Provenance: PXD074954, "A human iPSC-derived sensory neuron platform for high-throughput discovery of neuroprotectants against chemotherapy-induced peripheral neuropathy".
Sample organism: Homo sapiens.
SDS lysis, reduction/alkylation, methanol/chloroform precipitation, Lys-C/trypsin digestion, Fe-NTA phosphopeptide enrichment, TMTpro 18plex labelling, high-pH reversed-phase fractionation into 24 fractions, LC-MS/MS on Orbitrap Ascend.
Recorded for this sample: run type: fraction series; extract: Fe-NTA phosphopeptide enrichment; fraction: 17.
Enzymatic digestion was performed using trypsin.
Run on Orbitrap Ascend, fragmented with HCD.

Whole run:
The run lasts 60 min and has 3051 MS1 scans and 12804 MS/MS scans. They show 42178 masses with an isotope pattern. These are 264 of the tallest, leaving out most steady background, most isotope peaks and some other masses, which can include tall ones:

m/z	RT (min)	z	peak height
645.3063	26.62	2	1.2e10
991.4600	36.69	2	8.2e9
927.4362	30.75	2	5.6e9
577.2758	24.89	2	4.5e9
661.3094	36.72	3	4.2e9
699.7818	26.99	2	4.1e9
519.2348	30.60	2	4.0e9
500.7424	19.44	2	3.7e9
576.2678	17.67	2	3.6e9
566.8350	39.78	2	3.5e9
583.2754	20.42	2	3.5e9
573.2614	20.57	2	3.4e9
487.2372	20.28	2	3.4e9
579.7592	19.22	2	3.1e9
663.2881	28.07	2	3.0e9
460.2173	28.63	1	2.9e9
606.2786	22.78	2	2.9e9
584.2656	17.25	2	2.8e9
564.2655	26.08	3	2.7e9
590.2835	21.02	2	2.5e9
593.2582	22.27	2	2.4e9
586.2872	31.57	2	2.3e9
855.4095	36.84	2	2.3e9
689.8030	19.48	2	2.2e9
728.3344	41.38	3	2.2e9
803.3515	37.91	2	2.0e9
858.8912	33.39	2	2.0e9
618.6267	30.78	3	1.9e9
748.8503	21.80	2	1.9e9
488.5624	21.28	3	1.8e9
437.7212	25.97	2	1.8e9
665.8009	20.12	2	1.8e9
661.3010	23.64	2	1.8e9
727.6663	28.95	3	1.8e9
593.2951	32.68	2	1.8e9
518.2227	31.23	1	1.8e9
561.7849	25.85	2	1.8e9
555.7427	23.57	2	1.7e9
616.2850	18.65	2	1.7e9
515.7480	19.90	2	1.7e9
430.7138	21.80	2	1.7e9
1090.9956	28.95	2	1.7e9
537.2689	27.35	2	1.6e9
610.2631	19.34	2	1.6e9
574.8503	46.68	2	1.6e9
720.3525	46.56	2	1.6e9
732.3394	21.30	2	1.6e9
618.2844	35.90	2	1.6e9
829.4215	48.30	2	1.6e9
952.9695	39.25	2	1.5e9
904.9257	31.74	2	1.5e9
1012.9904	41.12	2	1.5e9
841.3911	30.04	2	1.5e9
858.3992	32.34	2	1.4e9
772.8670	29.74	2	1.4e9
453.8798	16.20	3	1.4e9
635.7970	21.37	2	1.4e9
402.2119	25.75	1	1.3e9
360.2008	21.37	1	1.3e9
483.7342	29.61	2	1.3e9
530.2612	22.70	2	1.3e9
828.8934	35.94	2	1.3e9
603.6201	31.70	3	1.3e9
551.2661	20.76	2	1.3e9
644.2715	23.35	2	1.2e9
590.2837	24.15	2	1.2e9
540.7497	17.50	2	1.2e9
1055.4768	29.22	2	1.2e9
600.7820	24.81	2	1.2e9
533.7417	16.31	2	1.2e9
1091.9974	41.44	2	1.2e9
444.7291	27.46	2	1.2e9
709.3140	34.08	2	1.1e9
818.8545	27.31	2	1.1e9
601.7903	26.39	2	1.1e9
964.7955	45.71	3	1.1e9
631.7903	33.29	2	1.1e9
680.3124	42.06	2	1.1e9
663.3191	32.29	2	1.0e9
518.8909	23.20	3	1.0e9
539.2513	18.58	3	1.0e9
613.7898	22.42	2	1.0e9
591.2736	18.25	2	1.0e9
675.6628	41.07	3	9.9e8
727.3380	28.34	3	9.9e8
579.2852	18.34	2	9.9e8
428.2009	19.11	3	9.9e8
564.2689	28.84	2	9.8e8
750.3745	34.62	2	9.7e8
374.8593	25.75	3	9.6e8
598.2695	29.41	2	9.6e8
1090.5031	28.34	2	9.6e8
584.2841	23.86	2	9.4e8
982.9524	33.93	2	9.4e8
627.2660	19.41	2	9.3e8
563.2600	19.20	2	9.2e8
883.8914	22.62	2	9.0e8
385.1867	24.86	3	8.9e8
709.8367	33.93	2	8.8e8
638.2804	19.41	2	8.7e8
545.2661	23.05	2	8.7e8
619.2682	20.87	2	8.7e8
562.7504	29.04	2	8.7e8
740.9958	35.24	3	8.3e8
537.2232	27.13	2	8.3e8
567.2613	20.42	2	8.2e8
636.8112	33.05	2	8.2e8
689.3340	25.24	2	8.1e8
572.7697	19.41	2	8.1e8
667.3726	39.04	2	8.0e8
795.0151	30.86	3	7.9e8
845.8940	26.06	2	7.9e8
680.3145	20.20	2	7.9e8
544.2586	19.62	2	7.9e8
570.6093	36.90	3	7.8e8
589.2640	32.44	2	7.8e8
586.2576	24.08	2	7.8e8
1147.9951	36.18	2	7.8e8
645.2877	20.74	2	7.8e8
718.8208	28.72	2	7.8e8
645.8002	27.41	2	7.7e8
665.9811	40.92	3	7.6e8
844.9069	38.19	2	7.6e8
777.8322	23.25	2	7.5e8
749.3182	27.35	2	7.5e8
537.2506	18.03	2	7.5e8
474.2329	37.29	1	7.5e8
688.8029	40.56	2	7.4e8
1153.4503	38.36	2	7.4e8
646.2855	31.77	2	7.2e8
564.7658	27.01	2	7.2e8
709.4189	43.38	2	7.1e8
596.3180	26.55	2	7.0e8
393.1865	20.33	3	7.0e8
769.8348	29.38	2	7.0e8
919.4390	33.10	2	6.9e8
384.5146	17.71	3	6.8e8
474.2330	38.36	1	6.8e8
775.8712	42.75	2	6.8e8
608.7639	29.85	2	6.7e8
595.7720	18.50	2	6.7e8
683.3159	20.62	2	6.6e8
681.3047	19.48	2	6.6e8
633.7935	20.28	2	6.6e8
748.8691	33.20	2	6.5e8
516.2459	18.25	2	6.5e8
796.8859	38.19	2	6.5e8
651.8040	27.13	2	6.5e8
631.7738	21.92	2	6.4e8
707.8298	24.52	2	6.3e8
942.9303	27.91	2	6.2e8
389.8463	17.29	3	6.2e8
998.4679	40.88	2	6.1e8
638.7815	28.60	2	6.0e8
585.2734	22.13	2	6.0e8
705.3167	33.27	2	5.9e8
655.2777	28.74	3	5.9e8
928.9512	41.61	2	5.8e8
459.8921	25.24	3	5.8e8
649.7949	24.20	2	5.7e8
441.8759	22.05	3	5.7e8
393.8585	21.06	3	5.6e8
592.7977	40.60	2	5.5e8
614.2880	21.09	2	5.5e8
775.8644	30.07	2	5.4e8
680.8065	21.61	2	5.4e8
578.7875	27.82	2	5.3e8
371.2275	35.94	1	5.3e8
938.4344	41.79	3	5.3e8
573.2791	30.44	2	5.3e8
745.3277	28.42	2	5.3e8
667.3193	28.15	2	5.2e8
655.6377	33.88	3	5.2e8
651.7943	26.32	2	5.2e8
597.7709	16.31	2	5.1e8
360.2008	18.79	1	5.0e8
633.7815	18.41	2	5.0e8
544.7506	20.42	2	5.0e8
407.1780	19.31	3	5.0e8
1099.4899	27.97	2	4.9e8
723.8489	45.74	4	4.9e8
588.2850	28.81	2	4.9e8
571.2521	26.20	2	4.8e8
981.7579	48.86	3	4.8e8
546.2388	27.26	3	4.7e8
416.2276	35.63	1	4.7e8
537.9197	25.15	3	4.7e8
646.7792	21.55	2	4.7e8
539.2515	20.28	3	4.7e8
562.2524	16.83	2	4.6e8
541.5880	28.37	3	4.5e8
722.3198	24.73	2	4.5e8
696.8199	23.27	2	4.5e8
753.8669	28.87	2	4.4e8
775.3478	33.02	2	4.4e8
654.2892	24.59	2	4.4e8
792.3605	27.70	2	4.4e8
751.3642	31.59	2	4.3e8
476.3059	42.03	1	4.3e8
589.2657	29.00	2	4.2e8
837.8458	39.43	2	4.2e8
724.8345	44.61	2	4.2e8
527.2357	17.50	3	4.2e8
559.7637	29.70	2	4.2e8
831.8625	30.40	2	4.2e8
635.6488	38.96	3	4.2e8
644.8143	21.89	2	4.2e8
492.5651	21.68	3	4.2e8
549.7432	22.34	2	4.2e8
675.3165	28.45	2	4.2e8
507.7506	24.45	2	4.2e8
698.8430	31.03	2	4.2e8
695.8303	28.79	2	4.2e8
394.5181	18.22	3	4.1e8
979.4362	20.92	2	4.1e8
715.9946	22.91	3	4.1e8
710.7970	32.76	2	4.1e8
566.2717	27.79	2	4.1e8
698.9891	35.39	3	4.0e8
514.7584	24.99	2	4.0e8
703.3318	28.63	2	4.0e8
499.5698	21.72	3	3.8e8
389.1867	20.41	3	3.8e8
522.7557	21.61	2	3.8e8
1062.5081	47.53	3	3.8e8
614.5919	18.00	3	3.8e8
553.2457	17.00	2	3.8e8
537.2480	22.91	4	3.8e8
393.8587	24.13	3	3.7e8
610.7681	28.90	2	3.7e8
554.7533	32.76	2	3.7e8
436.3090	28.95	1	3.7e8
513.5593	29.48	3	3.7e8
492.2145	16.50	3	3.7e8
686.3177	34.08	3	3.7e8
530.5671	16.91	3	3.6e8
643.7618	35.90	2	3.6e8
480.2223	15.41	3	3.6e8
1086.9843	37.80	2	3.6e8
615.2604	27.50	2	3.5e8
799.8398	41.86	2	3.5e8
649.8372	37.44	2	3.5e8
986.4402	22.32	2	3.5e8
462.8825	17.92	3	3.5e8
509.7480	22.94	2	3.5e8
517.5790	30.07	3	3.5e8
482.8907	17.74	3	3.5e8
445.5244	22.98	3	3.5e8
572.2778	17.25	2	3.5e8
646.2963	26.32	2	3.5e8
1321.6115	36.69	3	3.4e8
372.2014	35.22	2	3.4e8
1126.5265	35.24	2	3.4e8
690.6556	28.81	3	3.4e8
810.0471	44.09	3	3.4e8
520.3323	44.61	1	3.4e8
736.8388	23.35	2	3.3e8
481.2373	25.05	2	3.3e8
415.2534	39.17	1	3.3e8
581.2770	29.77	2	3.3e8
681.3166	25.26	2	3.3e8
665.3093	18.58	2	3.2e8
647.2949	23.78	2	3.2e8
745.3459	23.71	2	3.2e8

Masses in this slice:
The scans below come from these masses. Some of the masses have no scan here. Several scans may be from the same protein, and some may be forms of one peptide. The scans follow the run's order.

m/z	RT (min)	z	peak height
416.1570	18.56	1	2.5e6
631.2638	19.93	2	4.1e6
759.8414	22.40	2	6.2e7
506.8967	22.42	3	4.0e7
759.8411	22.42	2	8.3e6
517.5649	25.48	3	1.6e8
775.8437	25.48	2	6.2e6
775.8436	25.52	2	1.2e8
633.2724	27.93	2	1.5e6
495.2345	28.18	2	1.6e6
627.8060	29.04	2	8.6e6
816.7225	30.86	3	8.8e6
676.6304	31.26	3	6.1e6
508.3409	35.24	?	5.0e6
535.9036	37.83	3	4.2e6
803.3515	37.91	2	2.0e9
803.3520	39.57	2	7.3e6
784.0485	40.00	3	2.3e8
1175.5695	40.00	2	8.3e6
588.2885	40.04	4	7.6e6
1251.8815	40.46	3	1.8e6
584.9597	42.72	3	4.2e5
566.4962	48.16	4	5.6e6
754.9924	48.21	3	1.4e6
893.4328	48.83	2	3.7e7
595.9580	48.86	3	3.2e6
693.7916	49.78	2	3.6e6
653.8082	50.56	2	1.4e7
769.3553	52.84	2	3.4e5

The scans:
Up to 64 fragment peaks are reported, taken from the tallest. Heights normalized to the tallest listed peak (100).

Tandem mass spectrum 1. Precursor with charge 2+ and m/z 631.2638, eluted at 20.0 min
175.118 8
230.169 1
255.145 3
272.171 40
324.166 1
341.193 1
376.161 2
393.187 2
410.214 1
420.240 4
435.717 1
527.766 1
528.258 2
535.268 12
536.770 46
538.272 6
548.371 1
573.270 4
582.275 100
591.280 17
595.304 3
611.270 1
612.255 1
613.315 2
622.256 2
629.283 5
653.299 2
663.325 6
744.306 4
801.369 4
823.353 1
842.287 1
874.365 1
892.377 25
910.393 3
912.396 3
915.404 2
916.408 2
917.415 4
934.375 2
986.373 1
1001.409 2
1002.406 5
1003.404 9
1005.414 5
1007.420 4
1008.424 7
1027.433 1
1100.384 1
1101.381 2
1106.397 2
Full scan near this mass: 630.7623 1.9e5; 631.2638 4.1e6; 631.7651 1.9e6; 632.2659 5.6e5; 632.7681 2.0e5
Fragment annotation:
175.12 → y1
255.15 → y2-NH3
272.17 → y2
341.19 → y3-H3PO4
420.24 → b1
535.27 → b2
582.28 → p-H3PO4++
622.26 → p-H2O++
629.28 → y5-H3PO4
663.33 → b3
744.31 → y6-H3PO4
823.35 → b4
842.29 → y6
892.38 → b5-H3PO4
Hits:
1. (tmtpro)-DDQC(cam)S(ph)PR [99%]

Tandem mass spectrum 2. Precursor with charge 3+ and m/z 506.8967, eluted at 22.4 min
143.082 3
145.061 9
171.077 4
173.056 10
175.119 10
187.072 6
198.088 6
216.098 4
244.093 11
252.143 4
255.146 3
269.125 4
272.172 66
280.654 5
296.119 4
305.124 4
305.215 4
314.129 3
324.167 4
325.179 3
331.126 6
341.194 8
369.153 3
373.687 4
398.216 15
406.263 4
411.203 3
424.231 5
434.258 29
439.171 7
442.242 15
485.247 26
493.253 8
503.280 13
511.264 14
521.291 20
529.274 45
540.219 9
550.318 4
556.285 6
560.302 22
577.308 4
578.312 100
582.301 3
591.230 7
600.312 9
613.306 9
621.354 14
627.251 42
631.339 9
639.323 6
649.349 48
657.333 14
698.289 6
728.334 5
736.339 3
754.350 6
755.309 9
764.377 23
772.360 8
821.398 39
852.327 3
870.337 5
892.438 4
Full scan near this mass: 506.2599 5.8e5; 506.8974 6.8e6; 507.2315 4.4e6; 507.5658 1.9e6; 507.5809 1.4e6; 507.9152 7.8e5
Fragment annotation:
145.06 → internal-SG
173.06 → internal-DG
175.12 → y1
187.07 → internal-AD
198.09 → internal-SGA-H2O
216.10 → internal-SGA
244.09 → internal-GAD
255.15 → y2-NH3
272.17 → y2
305.12 → y5-H2O++
305.22 → intact tag
314.13 → y5++
331.13 → internal-SGAD
341.19 → y3-H3PO4
369.15 → y7-H2O++
406.26 → a1
434.26 → b1
439.17 → y3
442.24 → y4-H3PO4
503.28 → b2-H2O
521.29 → b2
529.27 → y5-H3PO4
540.22 → y4
550.32 → a3
560.30 → b3-H2O
578.31 → b3
600.31 → y6-H3PO4
621.35 → a4
627.25 → y5
631.34 → b4-H2O
649.35 → b4
657.33 → y7-H3PO4
698.29 → y6
755.31 → y7
764.38 → b5
772.36 → y8-H3PO4
821.40 → b6
852.33 → y8-H2O
870.34 → y8
892.44 → b7
Hits:
1. (tmtpro)-ESGADGASTS(ph)PR [99%]

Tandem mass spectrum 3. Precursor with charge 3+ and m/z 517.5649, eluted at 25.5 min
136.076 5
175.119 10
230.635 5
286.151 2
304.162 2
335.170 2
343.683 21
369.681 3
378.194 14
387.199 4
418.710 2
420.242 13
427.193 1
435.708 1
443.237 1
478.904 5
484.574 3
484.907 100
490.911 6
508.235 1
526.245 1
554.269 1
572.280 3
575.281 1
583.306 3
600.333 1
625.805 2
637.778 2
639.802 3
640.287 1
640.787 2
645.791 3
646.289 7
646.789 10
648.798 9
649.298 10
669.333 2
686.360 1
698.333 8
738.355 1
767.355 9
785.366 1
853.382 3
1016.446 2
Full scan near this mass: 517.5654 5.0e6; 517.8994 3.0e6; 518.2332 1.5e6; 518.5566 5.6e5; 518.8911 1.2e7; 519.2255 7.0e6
Fragment annotation:
136.08 → imm. Y
175.12 → y1
230.64 → y3++
286.15 → y2-H2O
304.16 → y2
335.17 → y5-NH3++
343.68 → y5++
378.19 → y6-H3PO4++
420.24 → b1
435.71 → y7-H3PO4++
443.24 → y3-NH3
484.91 → p-H3PO4+++
572.28 → y4-NH3
575.28 → b7-H3PO4++
583.31 → b2
639.80 → b8-H3PO4++
669.33 → y5-NH3
686.36 → y5
698.33 → b3
767.36 → b4-H3PO4
Hits:
1. (tmtpro)-DYDS(ph)PERER [99%]

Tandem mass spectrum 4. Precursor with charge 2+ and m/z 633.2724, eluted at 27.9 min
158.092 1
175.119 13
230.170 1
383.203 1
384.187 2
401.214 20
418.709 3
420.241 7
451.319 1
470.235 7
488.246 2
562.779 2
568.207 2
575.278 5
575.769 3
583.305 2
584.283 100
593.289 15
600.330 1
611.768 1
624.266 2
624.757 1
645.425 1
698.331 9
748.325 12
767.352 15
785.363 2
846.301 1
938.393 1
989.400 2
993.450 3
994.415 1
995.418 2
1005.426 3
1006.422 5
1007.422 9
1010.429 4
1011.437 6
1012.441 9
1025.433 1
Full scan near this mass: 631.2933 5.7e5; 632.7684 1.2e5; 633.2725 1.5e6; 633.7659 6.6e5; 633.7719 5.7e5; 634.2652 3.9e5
Relative to scan 3, the neutral mass is about 285.14 Da lighter. Shared peaks include scan 3's b1, b2, b3 and y1. Moved by the same mass: scan 3's y5 to 401.21 (y3 here).
Fragment annotation:
158.09 → y1-NH3
175.12 → y1
383.20 → y3-H2O
384.19 → y3-NH3
401.21 → y3
420.24 → b1
470.24 → y4-H3PO4
568.21 → y4
583.31 → b2
584.28 → p-H3PO4++
624.27 → p-H2O++
624.76 → p-NH3++
698.33 → b3
748.33 → y6-H3PO4
767.35 → b4-H3PO4
846.30 → y6
993.45 → b6-H3PO4
Hits:
1. (tmtpro)-DYDS(ph)PER [99%]

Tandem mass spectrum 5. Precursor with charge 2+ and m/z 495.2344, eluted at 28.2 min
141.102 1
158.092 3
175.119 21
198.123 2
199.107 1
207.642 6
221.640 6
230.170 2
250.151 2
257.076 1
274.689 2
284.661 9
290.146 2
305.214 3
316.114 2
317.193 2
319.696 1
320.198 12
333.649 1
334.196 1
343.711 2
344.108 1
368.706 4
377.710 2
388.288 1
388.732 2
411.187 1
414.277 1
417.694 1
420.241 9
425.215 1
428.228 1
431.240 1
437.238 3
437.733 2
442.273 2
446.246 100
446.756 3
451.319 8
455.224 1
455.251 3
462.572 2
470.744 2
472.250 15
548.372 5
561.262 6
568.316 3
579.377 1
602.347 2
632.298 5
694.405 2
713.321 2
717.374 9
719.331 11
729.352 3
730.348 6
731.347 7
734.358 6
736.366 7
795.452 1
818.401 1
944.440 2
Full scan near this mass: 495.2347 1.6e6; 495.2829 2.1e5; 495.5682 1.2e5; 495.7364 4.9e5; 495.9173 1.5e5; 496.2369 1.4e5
Fragment annotation: no ion series assigned
Hits: not identified

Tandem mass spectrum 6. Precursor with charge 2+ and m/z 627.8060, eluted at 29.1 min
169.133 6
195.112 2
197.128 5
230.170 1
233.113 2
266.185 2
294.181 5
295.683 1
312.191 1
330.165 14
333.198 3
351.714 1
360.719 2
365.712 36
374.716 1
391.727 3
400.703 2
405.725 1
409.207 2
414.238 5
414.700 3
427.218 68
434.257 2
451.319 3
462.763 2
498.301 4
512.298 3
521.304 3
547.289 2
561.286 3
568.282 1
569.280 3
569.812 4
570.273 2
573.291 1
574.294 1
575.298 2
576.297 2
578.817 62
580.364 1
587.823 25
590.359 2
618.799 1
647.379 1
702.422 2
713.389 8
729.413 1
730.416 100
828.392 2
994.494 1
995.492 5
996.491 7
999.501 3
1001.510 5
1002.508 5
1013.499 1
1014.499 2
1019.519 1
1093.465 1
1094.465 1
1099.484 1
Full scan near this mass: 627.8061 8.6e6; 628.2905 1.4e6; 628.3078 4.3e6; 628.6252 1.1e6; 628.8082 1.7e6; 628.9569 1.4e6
Fragment annotation:
169.13 → internal-PV-CO
195.11 → internal-PP
197.13 → internal-PV
233.11 → y2
294.18 → internal-PPV
330.17 → y3
365.71 → b4-H3PO4++
409.21 → y4-H2O
414.24 → b5-H3PO4++
414.70 → b4++
427.22 → y4
434.26 → b1
462.76 → b6-H3PO4++
512.30 → b7-H3PO4++
561.29 → b7++
578.82 → p-H3PO4++
590.36 → b2
618.80 → p-H2O++
647.38 → b3
730.42 → b4-H3PO4
828.39 → b4
Hits:
1. (tmtpro)-ERGT(ph)PPVD [99%]

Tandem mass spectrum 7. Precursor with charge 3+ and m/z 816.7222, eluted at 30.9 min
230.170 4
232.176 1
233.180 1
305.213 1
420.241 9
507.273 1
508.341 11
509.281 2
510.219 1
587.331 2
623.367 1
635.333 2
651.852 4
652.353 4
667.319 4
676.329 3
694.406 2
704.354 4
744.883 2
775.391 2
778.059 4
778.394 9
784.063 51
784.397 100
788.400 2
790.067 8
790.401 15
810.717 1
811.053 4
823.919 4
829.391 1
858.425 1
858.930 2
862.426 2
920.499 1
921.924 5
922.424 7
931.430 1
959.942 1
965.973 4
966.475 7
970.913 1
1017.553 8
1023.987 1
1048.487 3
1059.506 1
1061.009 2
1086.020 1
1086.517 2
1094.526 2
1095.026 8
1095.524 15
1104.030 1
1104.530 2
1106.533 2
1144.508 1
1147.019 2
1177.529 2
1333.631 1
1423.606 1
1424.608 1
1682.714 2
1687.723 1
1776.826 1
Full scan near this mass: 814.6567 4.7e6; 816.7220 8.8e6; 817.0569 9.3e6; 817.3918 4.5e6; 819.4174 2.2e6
Fragment annotation:
305.21 → intact tag
420.24 → b1
507.27 → b2
508.34 → y2
509.28 → y7++
510.22 → internal-PPEAD
587.33 → y8++
623.37 → y3
635.33 → b3
651.85 → y9++
652.35 → y9++ M+1
667.32 → b10-H3PO4++
694.41 → y4
704.35 → b4-H3PO4
744.88 → y11++
775.39 → b5-H3PO4
784.06 → p-H3PO4+++
784.40 → p-H3PO4+++ M+1
788.40 → y12++
810.72 → p-H2O+++
811.05 → p-NH3+++
823.92 → y13++
858.43 → y14-H3PO4++
858.93 → y14-H3PO4++ M+1
862.43 → b6-H3PO4
920.50 → y6
921.92 → b15-H3PO4++
922.42 → b15-H3PO4++ M+1
965.97 → y16-H3PO4++
966.48 → y16-H3PO4++ M+1
970.91 → b15++
1017.55 → y7
1048.49 → b8-H3PO4
1177.53 → b9-H3PO4
1333.63 → b10-H3PO4
Hits:
1. (tmtpro)-DSQS(ph)ASGEERPPEADGK(tmtpro) [99%]

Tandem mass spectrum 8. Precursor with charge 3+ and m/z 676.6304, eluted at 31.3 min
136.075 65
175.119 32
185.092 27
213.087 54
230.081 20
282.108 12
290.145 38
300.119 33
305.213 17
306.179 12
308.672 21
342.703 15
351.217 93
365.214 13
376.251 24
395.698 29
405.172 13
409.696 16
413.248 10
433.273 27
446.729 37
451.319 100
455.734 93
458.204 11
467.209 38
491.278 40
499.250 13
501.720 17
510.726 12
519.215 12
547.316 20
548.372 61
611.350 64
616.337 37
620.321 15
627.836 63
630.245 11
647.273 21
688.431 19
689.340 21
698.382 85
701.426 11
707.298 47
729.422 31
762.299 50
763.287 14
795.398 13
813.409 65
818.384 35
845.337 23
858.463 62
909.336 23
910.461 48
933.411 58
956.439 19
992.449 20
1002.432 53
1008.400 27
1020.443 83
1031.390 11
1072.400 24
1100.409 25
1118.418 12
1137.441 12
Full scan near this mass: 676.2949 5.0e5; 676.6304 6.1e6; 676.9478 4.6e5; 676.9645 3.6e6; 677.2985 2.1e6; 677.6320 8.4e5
Fragment annotation:
185.09 → internal-SP
213.09 → internal-PD
282.11 → internal-DSP-H2O
300.12 → internal-DSP
305.21 → intact tag
306.18 → y2++
376.25 → b1
446.73 → y5-H2O++
451.32 → y1
455.73 → y5++
491.28 → b2
499.25 → y6++
611.35 → y2
620.32 → b3
689.34 → b4-H3PO4
698.38 → y3
795.40 → y4-H2O
813.41 → y4
818.38 → b5-H3PO4
910.46 → y5
933.41 → b6-H3PO4
1020.44 → b7-H3PO4
1031.39 → b6
1100.41 → b7-H2O
1118.42 → b7
Hits:
1. (tmtpro)-ADES(ph)EDSPDSC(cam)K(tmtpro) [99%]

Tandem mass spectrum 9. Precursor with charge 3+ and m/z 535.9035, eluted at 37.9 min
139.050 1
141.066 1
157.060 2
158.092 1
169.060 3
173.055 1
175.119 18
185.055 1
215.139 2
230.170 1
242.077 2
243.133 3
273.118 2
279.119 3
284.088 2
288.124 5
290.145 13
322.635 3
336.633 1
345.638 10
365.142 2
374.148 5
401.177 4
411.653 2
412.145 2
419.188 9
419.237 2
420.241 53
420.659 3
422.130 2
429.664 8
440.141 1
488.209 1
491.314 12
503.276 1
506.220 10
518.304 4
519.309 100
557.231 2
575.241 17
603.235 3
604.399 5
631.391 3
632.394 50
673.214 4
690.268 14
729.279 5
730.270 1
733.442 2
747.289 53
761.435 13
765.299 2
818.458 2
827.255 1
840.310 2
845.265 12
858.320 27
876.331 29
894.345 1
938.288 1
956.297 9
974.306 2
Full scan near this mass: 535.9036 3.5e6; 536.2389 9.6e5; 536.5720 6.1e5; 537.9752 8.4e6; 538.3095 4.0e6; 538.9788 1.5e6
Fragment annotation:
158.09 → y1-NH3
173.06 → internal-GD
175.12 → y1
215.14 → internal-LE-CO
243.13 → internal-LE
273.12 → y2-NH3
288.12 → y5-H3PO4++
290.15 → y2
345.64 → y6-H3PO4++
374.15 → y7-H3PO4++
401.18 → y3-H2O
419.19 → y3
420.24 → b1
488.21 → y4-H2O
491.31 → a2
506.22 → y4
519.31 → b2
575.24 → y5-H3PO4
604.40 → a3
632.39 → b3
673.21 → y5
690.27 → y6-H3PO4
733.44 → a4
747.29 → y7-H3PO4
761.44 → b4
818.46 → b5
827.26 → y7-H2O
845.27 → y7
876.33 → y8-H3PO4
956.30 → y8-H2O
974.31 → y8
Hits:
1. (tmtpro)-DVLEGDS(ph)SEDR [95%]

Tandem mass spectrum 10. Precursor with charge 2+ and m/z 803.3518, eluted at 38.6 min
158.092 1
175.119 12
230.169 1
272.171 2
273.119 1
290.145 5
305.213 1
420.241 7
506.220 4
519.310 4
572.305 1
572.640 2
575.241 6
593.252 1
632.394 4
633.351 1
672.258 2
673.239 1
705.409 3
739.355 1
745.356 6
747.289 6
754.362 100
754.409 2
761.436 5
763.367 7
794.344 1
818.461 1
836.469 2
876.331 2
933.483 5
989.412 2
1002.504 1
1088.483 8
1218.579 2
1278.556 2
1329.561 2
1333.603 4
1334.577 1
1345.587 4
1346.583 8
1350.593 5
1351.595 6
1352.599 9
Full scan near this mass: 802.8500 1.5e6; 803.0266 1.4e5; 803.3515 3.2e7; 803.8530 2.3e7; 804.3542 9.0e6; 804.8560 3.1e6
The same neutral mass as scan 9, in a different charge state. Shared peaks include that scan's b1, b2, b3, b4, b5, y1, y2 and y4.
Fragment annotation:
158.09 → y1-NH3
175.12 → y1
273.12 → y2-NH3
290.15 → y2
305.21 → intact tag
420.24 → b1
506.22 → y4
519.31 → b2
575.24 → y5-H3PO4
632.39 → b3
747.29 → y7-H3PO4
754.36 → p-H3PO4++
761.44 → b4
794.34 → p-H2O++
818.46 → b5
876.33 → y8-H3PO4
933.48 → b6
989.41 → y9-H3PO4
1002.50 → b7-H3PO4
1088.48 → y10-H3PO4
1218.58 → b9-H3PO4
1333.60 → b10-H3PO4
Hits:
1. (tmtpro)-DVLEGDS(ph)SEDR [98%]

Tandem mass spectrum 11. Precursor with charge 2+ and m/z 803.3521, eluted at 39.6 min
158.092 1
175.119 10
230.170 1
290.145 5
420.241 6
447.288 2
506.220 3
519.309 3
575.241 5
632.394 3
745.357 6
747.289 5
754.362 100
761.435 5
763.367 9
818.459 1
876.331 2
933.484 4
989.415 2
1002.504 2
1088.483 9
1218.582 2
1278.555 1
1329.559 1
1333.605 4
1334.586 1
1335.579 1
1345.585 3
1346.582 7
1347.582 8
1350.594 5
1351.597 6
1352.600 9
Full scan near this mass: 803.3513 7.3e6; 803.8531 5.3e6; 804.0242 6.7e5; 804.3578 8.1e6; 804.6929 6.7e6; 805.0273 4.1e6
Same precursor as scan 10. Recurring here: scan 10's b2, b3, b4, b5, b6, y1, y2 and y4.
Fragment annotation:
158.09 → y1-NH3
175.12 → y1
290.15 → y2
420.24 → b1
506.22 → y4
519.31 → b2
575.24 → y5-H3PO4
632.39 → b3
747.29 → y7-H3PO4
754.36 → p-H3PO4++
761.44 → b4
818.46 → b5
876.33 → y8-H3PO4
933.48 → b6
989.42 → y9-H3PO4
1002.50 → b7-H3PO4
1088.48 → y10-H3PO4
1218.58 → b9-H3PO4
1333.61 → b10-H3PO4
Hits:
1. (tmtpro)-DVLEGDS(ph)SEDR [98%]

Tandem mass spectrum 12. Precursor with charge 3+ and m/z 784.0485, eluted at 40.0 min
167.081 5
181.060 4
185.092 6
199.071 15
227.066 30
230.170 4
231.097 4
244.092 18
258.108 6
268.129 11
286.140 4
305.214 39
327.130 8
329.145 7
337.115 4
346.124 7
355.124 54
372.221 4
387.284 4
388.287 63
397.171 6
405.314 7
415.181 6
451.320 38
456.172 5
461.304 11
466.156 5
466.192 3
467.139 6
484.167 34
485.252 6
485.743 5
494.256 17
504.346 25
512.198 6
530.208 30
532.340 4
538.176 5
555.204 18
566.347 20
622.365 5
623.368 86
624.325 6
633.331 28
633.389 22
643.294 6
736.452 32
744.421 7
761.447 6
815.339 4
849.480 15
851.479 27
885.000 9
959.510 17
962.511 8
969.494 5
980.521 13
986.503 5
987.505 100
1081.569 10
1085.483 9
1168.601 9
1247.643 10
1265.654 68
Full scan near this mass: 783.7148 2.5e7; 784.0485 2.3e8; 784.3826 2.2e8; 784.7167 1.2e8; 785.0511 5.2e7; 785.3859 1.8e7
Fragment annotation:
167.08 → internal-PS-H2O
185.09 → internal-PS
227.07 → b2-H3PO4
231.10 → internal-TE
244.09 → internal-DQ
258.11 → internal-QE
268.13 → internal-PST-H2O
286.14 → internal-PST
305.21 → intact tag
329.15 → internal-QEA
346.12 → internal-TED
355.12 → b3-H3PO4
415.18 → internal-PSTE
451.32 → y1
484.17 → b4-H3PO4
494.26 → b6-H3PO4++
504.35 → internal-AK(tmtpro)
530.21 → internal-PSTED
555.20 → b5-H3PO4
566.35 → y2
623.37 → y3
624.33 → y9-H2O++
633.33 → y9++
633.39 → internal-EAK(tmtpro)
643.29 → internal-PSTEDL
736.45 → y4
761.45 → internal-QEAK(tmtpro)
849.48 → y10++
851.48 → y5
885.00 → y11++
962.51 → y6-H2O
980.52 → y6
987.51 → b6-H3PO4
1081.57 → y7
1085.48 → b6
1168.60 → y8
1247.64 → y9-H2O
1265.65 → y9
Hits:
1. (ac)-S(ph)DQEAK(tmtpro)PSTEDLGDK(tmtpro) [99%]

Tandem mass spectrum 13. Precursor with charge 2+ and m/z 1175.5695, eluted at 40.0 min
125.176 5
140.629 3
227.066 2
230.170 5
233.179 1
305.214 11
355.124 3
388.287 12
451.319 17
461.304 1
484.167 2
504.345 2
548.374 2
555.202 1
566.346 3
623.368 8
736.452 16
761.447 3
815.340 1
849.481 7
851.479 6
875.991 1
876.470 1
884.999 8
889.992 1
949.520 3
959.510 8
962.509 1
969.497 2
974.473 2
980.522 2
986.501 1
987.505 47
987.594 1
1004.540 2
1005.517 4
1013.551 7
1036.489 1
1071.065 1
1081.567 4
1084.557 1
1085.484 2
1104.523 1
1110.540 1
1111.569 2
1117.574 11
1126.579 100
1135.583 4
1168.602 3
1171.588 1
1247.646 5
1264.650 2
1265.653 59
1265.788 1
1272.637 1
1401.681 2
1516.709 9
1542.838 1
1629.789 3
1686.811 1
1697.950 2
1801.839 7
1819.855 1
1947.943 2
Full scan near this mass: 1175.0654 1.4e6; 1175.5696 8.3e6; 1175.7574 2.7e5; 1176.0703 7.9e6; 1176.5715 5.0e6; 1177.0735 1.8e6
Same neutral mass as scan 12, in a different charge state and at about the same time. Recurring here: that scan's y4, y5, y6, y7, y8, y9, y10++ and y11++.
Fragment annotation:
227.07 → b2-H3PO4
305.21 → intact tag
355.12 → b3-H3PO4
451.32 → y1
484.17 → b4-H3PO4
504.35 → internal-AK(tmtpro)
555.20 → b5-H3PO4
566.35 → y2
623.37 → y3
736.45 → y4
761.45 → internal-QEAK(tmtpro)
849.48 → y10++
851.48 → y5
875.99 → y11-H2O++
885.00 → y11++
949.52 → y12++
962.51 → y6-H2O
980.52 → y6
987.51 → b6-H3PO4
1004.54 → y13-H2O++
1013.55 → y13++
1071.07 → y14++
1081.57 → y7
1084.56 → b7-H3PO4
1085.48 → b6
1126.58 → p-H3PO4++
1168.60 → y8
1171.59 → b8-H3PO4
1247.65 → y9-H2O
1265.65 → y9
1272.64 → b9-H3PO4
1401.68 → b10-H3PO4
1516.71 → b11-H3PO4
1629.79 → b12-H3PO4
1686.81 → b13-H3PO4
1697.95 → y10
1801.84 → b14-H3PO4
Hits:
1. (ac)-S(ph)DQEAK(tmtpro)PSTEDLGDK(tmtpro) [99%]

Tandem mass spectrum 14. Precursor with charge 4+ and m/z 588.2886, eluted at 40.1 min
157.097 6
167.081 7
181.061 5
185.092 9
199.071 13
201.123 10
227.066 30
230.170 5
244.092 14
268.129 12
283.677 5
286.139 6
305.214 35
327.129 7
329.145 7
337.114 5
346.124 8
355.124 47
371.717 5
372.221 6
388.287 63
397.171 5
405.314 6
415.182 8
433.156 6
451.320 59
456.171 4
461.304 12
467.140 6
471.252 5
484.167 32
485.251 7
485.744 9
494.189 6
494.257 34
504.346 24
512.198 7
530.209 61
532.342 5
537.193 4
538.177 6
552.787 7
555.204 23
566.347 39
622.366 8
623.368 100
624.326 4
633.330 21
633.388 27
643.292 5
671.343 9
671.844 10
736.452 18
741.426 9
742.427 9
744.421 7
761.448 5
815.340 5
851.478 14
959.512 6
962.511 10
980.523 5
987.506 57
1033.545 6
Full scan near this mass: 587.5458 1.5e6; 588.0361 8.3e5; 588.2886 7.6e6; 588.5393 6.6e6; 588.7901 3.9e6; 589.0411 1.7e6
The same neutral mass as scan 13, at another charge and at about the same time. The peaks in common include scan 13's y1, y2, y3, y4, y5 and y6.
Fragment annotation:
157.10 → internal-PS-CO
167.08 → internal-PS-H2O
185.09 → internal-PS
227.07 → b2-H3PO4
244.09 → internal-DQ
268.13 → internal-PST-H2O
283.68 → y2++
286.14 → internal-PST
305.21 → intact tag
329.15 → internal-QEA
346.12 → internal-TED
355.12 → b3-H3PO4
415.18 → internal-PSTE
433.16 → internal-STED
451.32 → y1
484.17 → b4-H3PO4
494.26 → b6-H3PO4++
504.35 → internal-AK(tmtpro)
530.21 → internal-PSTED
555.20 → b5-H3PO4
566.35 → y2
623.37 → y3
624.33 → y9-H2O++
633.33 → y9++
633.39 → internal-EAK(tmtpro)
643.29 → internal-PSTEDL
736.45 → y4
761.45 → internal-QEAK(tmtpro)
851.48 → y5
962.51 → y6-H2O
980.52 → y6
987.51 → b6-H3PO4
Hits:
1. (ac)-S(ph)DQEAK(tmtpro)PSTEDLGDK(tmtpro) [99%]

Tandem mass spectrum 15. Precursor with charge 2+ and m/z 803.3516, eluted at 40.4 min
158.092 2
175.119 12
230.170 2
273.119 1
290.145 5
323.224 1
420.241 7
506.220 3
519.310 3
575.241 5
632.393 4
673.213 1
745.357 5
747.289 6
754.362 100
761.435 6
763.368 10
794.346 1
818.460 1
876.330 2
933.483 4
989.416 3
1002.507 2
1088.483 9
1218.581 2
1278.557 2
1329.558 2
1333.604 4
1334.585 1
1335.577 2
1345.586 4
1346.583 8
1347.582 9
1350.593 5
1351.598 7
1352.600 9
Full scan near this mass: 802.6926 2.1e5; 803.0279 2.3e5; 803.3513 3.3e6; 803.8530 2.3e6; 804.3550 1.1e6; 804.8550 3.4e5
The same neutral mass as scan 9, at another charge, but 2 min later. Shared peaks include scan 9's b2, b3, b4, b5, y1, y2, y4 and y5.
Fragment annotation:
158.09 → y1-NH3
175.12 → y1
273.12 → y2-NH3
290.15 → y2
420.24 → b1
506.22 → y4
519.31 → b2
575.24 → y5-H3PO4
632.39 → b3
673.21 → y5
747.29 → y7-H3PO4
754.36 → p-H3PO4++
761.44 → b4
794.35 → p-H2O++
818.46 → b5
876.33 → y8-H3PO4
933.48 → b6
989.42 → y9-H3PO4
1002.51 → b7-H3PO4
1088.48 → y10-H3PO4
1218.58 → b9-H3PO4
1333.60 → b10-H3PO4
Hits:
1. (tmtpro)-DVLEGDS(ph)SEDR [98%]

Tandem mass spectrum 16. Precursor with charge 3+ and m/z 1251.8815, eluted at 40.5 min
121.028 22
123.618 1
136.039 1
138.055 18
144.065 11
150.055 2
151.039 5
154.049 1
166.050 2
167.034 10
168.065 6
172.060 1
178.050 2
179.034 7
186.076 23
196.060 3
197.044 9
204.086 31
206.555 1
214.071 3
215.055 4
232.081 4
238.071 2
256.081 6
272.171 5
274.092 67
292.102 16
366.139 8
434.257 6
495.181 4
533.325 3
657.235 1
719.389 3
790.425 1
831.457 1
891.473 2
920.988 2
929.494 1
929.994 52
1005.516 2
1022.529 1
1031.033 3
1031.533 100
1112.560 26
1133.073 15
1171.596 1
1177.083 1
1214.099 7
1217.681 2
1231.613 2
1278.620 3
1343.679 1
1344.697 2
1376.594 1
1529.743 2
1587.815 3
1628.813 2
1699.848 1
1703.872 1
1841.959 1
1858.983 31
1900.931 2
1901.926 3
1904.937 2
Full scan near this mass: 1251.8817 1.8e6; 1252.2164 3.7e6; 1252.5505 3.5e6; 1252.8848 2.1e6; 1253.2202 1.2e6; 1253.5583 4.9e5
Fragment annotation:
138.06 → HexNAc fragment oxonium
144.07 → HexNAc fragment oxonium
168.07 → HexNAc-2H2O oxonium
186.08 → HexNAc-H2O oxonium
204.09 → HexNAc oxonium
272.17 → y2
274.09 → NeuAc-H2O oxonium
292.10 → NeuAc oxonium
366.14 → HexHexNAc oxonium
434.26 → b1
533.33 → b2
657.24 → HexHexNAcNeuAc oxonium
719.39 → b4
790.43 → b5
891.47 → b6
929.99 → Y0++
1005.52 → b8
1031.53 → Y1++
1231.61 → b10
1344.70 → b11
1587.82 → b14
1858.98 → Y0
Hits:
1. (tmtpro)-EVGEATGGPELSGVPR + O-linked sugar of composition HexNAc2Hex2NeuAc4 (+1894.646 Da) (site open) [90%]

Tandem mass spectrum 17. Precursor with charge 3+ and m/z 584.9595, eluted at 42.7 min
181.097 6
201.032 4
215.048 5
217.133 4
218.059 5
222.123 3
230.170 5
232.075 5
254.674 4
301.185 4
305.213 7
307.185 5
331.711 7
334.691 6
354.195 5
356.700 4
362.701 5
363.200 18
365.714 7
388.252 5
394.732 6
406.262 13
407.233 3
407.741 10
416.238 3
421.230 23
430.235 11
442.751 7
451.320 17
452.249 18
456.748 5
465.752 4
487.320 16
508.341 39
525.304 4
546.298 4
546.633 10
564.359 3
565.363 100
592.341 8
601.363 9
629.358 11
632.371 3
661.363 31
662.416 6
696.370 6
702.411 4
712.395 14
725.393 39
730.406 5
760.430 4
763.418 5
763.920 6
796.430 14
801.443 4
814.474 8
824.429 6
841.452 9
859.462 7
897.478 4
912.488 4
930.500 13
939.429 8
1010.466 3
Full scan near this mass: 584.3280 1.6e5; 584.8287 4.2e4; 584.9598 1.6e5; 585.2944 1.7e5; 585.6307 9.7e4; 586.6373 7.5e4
Fragment annotation:
218.06 → internal-C(cam)G
232.08 → internal-AC(cam)
254.67 → y2++
305.21 → intact tag
363.20 → y4++
406.26 → b1
451.32 → y1
508.34 → y2
565.36 → y3
592.34 → b2
661.36 → b3-H3PO4
725.39 → y4
796.43 → y5
859.46 → b5-H3PO4
897.48 → y6
930.50 → b6-H3PO4
939.43 → b5-H2O
1010.47 → b6-H2O
Hits:
1. (tmtpro)-TWS(ph)PTAC(cam)GGK(tmtpro) [99%]

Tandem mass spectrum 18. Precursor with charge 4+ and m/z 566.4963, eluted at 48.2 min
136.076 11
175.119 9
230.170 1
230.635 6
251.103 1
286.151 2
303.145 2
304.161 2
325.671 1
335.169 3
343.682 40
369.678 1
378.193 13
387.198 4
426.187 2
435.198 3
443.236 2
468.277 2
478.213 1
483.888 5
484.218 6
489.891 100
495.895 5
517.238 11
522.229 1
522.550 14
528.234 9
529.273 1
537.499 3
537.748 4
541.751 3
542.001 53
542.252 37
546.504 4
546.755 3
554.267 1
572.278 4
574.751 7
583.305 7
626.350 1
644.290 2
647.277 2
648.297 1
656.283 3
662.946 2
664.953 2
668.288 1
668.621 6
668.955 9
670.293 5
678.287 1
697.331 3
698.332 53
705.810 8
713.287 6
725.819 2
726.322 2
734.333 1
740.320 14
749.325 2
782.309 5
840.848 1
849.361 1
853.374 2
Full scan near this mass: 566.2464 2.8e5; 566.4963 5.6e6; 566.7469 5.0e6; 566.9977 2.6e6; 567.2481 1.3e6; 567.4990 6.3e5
Compared with scan 3, this peptide measures about 712.28 Da heavier. The peaks in common include scan 3's y1, y2, y3++ and y5++.
Fragment annotation:
136.08 → imm. Y
175.12 → y1
230.64 → y3++
286.15 → y2-H2O
304.16 → y2
335.17 → y5-NH3++
343.68 → y5++
378.19 → y6-H3PO4++
435.20 → internal-DYR
443.24 → y3-NH3
468.28 → b1
517.24 → y8-H3PO4++
522.55 → y11+++
542.00 → p-H3PO4++++
542.25 → p-H3PO4++++ M+1
572.28 → y4-NH3
574.75 → y9-H3PO4++
583.31 → b2
648.30 → b7++
698.33 → b3
705.81 → b8++
734.33 → y11-H3PO4++
740.32 → b9-H3PO4++
849.36 → y13-H3PO4++
853.37 → b11-H3PO4++
Hits:
1. (tmtpro)-YDDYRDYDS(ph)PERER [99%]

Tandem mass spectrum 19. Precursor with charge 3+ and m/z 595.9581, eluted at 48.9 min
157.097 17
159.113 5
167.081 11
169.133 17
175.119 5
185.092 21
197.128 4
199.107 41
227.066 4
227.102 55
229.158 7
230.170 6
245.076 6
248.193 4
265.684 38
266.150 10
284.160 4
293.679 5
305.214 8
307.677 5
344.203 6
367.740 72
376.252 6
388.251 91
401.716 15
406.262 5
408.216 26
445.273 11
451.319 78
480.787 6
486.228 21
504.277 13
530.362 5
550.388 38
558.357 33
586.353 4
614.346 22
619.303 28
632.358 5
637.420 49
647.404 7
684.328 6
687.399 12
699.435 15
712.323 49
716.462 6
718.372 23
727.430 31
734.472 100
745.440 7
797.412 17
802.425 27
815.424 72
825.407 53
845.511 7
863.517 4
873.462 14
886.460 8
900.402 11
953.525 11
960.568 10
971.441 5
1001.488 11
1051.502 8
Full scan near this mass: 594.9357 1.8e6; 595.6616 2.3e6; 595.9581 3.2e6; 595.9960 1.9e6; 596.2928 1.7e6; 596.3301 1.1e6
Fragment annotation:
175.12 → y1
305.21 → intact tag
376.25 → b1
408.22 → y7++
445.27 → b2-H3PO4
504.28 → y4
558.36 → b3-H3PO4
619.30 → y5
687.40 → b4-H3PO4
718.37 → y6
797.41 → y7-H2O
802.43 → b5-H3PO4
815.42 → y7
873.46 → b6-H3PO4
886.46 → y8
900.40 → b5
971.44 → b6
1001.49 → y9
Hits:
1. (tmtpro)-AS(ph)LEDAPVDDLTR [99%]

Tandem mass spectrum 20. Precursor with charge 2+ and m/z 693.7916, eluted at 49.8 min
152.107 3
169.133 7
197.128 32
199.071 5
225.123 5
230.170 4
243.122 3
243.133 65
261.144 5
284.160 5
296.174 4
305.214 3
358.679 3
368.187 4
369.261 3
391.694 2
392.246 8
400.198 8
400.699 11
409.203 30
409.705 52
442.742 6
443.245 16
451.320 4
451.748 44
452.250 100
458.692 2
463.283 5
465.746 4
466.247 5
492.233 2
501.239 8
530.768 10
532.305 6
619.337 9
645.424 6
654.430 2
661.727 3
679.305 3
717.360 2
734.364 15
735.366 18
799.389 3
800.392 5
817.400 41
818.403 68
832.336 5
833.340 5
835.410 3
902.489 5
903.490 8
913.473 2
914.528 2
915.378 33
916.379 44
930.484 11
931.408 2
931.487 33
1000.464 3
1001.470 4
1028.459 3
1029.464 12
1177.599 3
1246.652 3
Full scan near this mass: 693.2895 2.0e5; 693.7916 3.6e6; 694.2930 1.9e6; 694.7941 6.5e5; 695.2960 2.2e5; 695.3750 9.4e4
Fragment annotation:
243.13 → y2-H2O
261.14 → y2
305.21 → intact tag
392.25 → b1
463.28 → b2
532.31 → b3-H3PO4
619.34 → b4-H3PO4
734.36 → b5-H3PO4
832.34 → b5
833.34 → b5 M+1
915.38 → b6-H3PO4
1028.46 → b7-H3PO4
Hits:
1. (tmtpro)-SAS(ph)SDT(ph)IEL [80%]
2. (tmtpro)-SASS(ph)DT(ph)IEL [15%]

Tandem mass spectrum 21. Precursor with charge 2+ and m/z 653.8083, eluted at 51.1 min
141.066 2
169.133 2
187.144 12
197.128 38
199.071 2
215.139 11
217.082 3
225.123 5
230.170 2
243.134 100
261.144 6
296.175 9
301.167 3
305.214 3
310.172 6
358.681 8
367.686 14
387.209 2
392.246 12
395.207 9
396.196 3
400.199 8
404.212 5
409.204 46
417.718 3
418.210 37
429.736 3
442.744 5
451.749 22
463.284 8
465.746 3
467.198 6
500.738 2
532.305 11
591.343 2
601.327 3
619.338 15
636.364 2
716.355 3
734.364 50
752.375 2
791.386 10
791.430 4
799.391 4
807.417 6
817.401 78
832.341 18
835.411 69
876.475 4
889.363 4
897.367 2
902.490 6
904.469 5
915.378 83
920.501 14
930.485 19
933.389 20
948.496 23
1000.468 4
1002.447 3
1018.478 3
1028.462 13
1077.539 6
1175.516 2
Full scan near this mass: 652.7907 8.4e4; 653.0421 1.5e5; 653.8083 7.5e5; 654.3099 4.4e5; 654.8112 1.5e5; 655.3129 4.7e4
Fragment annotation:
187.14 → internal-TI-CO
197.13 → internal-TI-H2O
199.07 → internal-DT-H2O
215.14 → internal-TI
217.08 → internal-DT
243.13 → y2-H2O
261.14 → y2
305.21 → intact tag
392.25 → b1
463.28 → b2
532.31 → b3-H3PO4
619.34 → b4-H3PO4
734.36 → b5-H3PO4
817.40 → y8-H3PO4
832.34 → b5
835.41 → b6-H3PO4
897.37 → y8-H2O
915.38 → y8
933.39 → b6
948.50 → b7-H3PO4
1028.46 → b7-H2O
1077.54 → b8-H3PO4
1175.52 → b8
Hits:
1. (tmtpro)-SAS(ph)SDTIEL [65%]
2. (tmtpro)-SASS(ph)DTIEL [35%]

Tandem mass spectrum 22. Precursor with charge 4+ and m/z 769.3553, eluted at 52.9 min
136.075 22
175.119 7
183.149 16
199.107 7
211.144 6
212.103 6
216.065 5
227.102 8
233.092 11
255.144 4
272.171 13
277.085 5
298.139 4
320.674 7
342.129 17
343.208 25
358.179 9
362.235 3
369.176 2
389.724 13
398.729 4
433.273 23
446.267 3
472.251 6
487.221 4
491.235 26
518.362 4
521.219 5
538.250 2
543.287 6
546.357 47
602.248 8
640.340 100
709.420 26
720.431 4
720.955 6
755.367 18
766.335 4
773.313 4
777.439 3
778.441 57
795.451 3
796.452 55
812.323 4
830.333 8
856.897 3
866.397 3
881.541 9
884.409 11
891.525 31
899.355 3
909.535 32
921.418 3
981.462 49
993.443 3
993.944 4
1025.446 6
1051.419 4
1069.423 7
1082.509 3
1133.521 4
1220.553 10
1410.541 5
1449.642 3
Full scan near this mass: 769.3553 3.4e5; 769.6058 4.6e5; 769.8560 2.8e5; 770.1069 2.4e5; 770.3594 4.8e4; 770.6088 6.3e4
Fragment annotation:
136.08 → imm. Y
175.12 → y1
183.15 → internal-IP-CO
199.11 → internal-TP
211.14 → internal-IP
227.10 → internal-PE
255.14 → y2-NH3
272.17 → y2
277.09 → internal-M(ox)E
298.14 → internal-PAE
320.67 → y6++
342.13 → internal-PED
343.21 → y3
358.18 → internal-PIM(ox)
362.24 → b1
369.18 → internal-PAEA
433.27 → b2
472.25 → y4
487.22 → internal-PIM(ox)E
491.24 → y9++
518.36 → a3
543.29 → y5
546.36 → b3
602.25 → internal-PIM(ox)ED
640.34 → y6
709.42 → b4
755.37 → y7
778.44 → b5-H2O
796.45 → b5
866.40 → y8-H2O
881.54 → a6
884.41 → y8
891.53 → b6-H2O
909.54 → b6
981.46 → y9
1082.51 → y10
Hits:
1. (tmtpro)-GAIYSIPIM(ox)EDGGGGS(ph)STPEDPAEAPR [50%]
2. (tmtpro)-GAIYSIPIM(ox)EDGGGGSS(ph)TPEDPAEAPR [45%]
3. (tmtpro)-GAIYSIPIM(ox)EDGGGGSST(ph)PEDPAEAPR [5%]

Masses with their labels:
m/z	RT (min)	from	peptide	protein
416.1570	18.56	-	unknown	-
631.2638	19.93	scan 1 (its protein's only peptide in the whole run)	(tmtpro)-DDQC(cam)S(ph)PR	LAS2 (rests on one peptide)
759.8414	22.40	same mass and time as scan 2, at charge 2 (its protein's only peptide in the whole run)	(tmtpro)-ESGADGASTS(ph)PR	TADA3 (rests on one peptide)
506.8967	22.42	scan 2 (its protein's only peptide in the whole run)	(tmtpro)-ESGADGASTS(ph)PR	TADA3 (rests on one peptide)
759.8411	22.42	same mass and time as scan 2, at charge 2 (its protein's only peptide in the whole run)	(tmtpro)-ESGADGASTS(ph)PR	TADA3 (rests on one peptide)
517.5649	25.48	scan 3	(tmtpro)-DYDS(ph)PERER	RBM5
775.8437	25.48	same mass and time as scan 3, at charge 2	(tmtpro)-DYDS(ph)PERER	RBM5
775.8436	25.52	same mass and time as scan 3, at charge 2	(tmtpro)-DYDS(ph)PERER	RBM5
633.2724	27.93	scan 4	(tmtpro)-DYDS(ph)PER	RBM5
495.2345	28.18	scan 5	unknown	-
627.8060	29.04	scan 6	(tmtpro)-ERGT(ph)PPVD	PRRC2A
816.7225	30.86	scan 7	(tmtpro)-DSQS(ph)ASGEERPPEADGK(tmtpro)	PRRC2A
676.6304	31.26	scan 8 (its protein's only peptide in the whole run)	(tmtpro)-ADES(ph)EDSPDSC(cam)K(tmtpro)	ADGRB2 (rests on one peptide)
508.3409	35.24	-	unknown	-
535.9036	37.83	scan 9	(tmtpro)-DVLEGDS(ph)SEDR	BCAN
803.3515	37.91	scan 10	(tmtpro)-DVLEGDS(ph)SEDR	BCAN
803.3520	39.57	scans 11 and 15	(tmtpro)-DVLEGDS(ph)SEDR	BCAN
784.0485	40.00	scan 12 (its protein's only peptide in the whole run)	(ac)-S(ph)DQEAK(tmtpro)PSTEDLGDK(tmtpro)	SUMO1 (rests on one peptide)
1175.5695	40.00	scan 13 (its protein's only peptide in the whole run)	(ac)-S(ph)DQEAK(tmtpro)PSTEDLGDK(tmtpro)	SUMO1 (rests on one peptide)
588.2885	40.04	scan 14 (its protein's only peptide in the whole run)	(ac)-S(ph)DQEAK(tmtpro)PSTEDLGDK(tmtpro)	SUMO1 (rests on one peptide)
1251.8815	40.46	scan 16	(tmtpro)-EVGEATGGPELSGVPR with O-linked sugar of composition HexNAc2Hex2NeuAc4 (+1894.646 Da); the site is not settled	BCAN
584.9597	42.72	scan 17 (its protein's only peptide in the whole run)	(tmtpro)-TWS(ph)PTAC(cam)GGK(tmtpro)	SHB (rests on one peptide)
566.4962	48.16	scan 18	(tmtpro)-YDDYRDYDS(ph)PERER	RBM5
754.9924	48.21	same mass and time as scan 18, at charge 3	(tmtpro)-YDDYRDYDS(ph)PERER	RBM5
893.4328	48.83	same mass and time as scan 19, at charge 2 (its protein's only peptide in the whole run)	(tmtpro)-AS(ph)LEDAPVDDLTR	ZC3HAV1 (rests on one peptide)
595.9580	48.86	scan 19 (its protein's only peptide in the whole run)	(tmtpro)-AS(ph)LEDAPVDDLTR	ZC3HAV1 (rests on one peptide)
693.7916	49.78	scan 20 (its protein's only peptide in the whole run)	(tmtpro)-SAS(ph)SDT(ph)IEL (site uncertain)	PRRT3 (rests on one peptide)
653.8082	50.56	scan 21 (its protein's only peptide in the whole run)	(tmtpro)-SAS(ph)SDTIEL (site uncertain)	PRRT3 (rests on one peptide)
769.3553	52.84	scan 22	(tmtpro)-GAIYSIPIM(ox)EDGGGGS(ph)STPEDPAEAPR (site uncertain)	BCAN

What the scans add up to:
- Scans 3, 4 and 18: 3 peptides of RNA-binding protein 5 (RBM5, P52756). These scans cover residues 51-64 of its 815 residues.
- Scans 6 and 7: 2 peptides of Protein PRRC2A (PRRC2A, P48634). These scans cover residues 360-376 and 779-786 of its 2157 residues.
- Scans 9, 10, 11, 15, 16 and 22: 3 peptides of Brevican core protein (BCAN, Q96GW7). These scans cover residues 23-33, 403-429 and 564-579 of its 911 residues.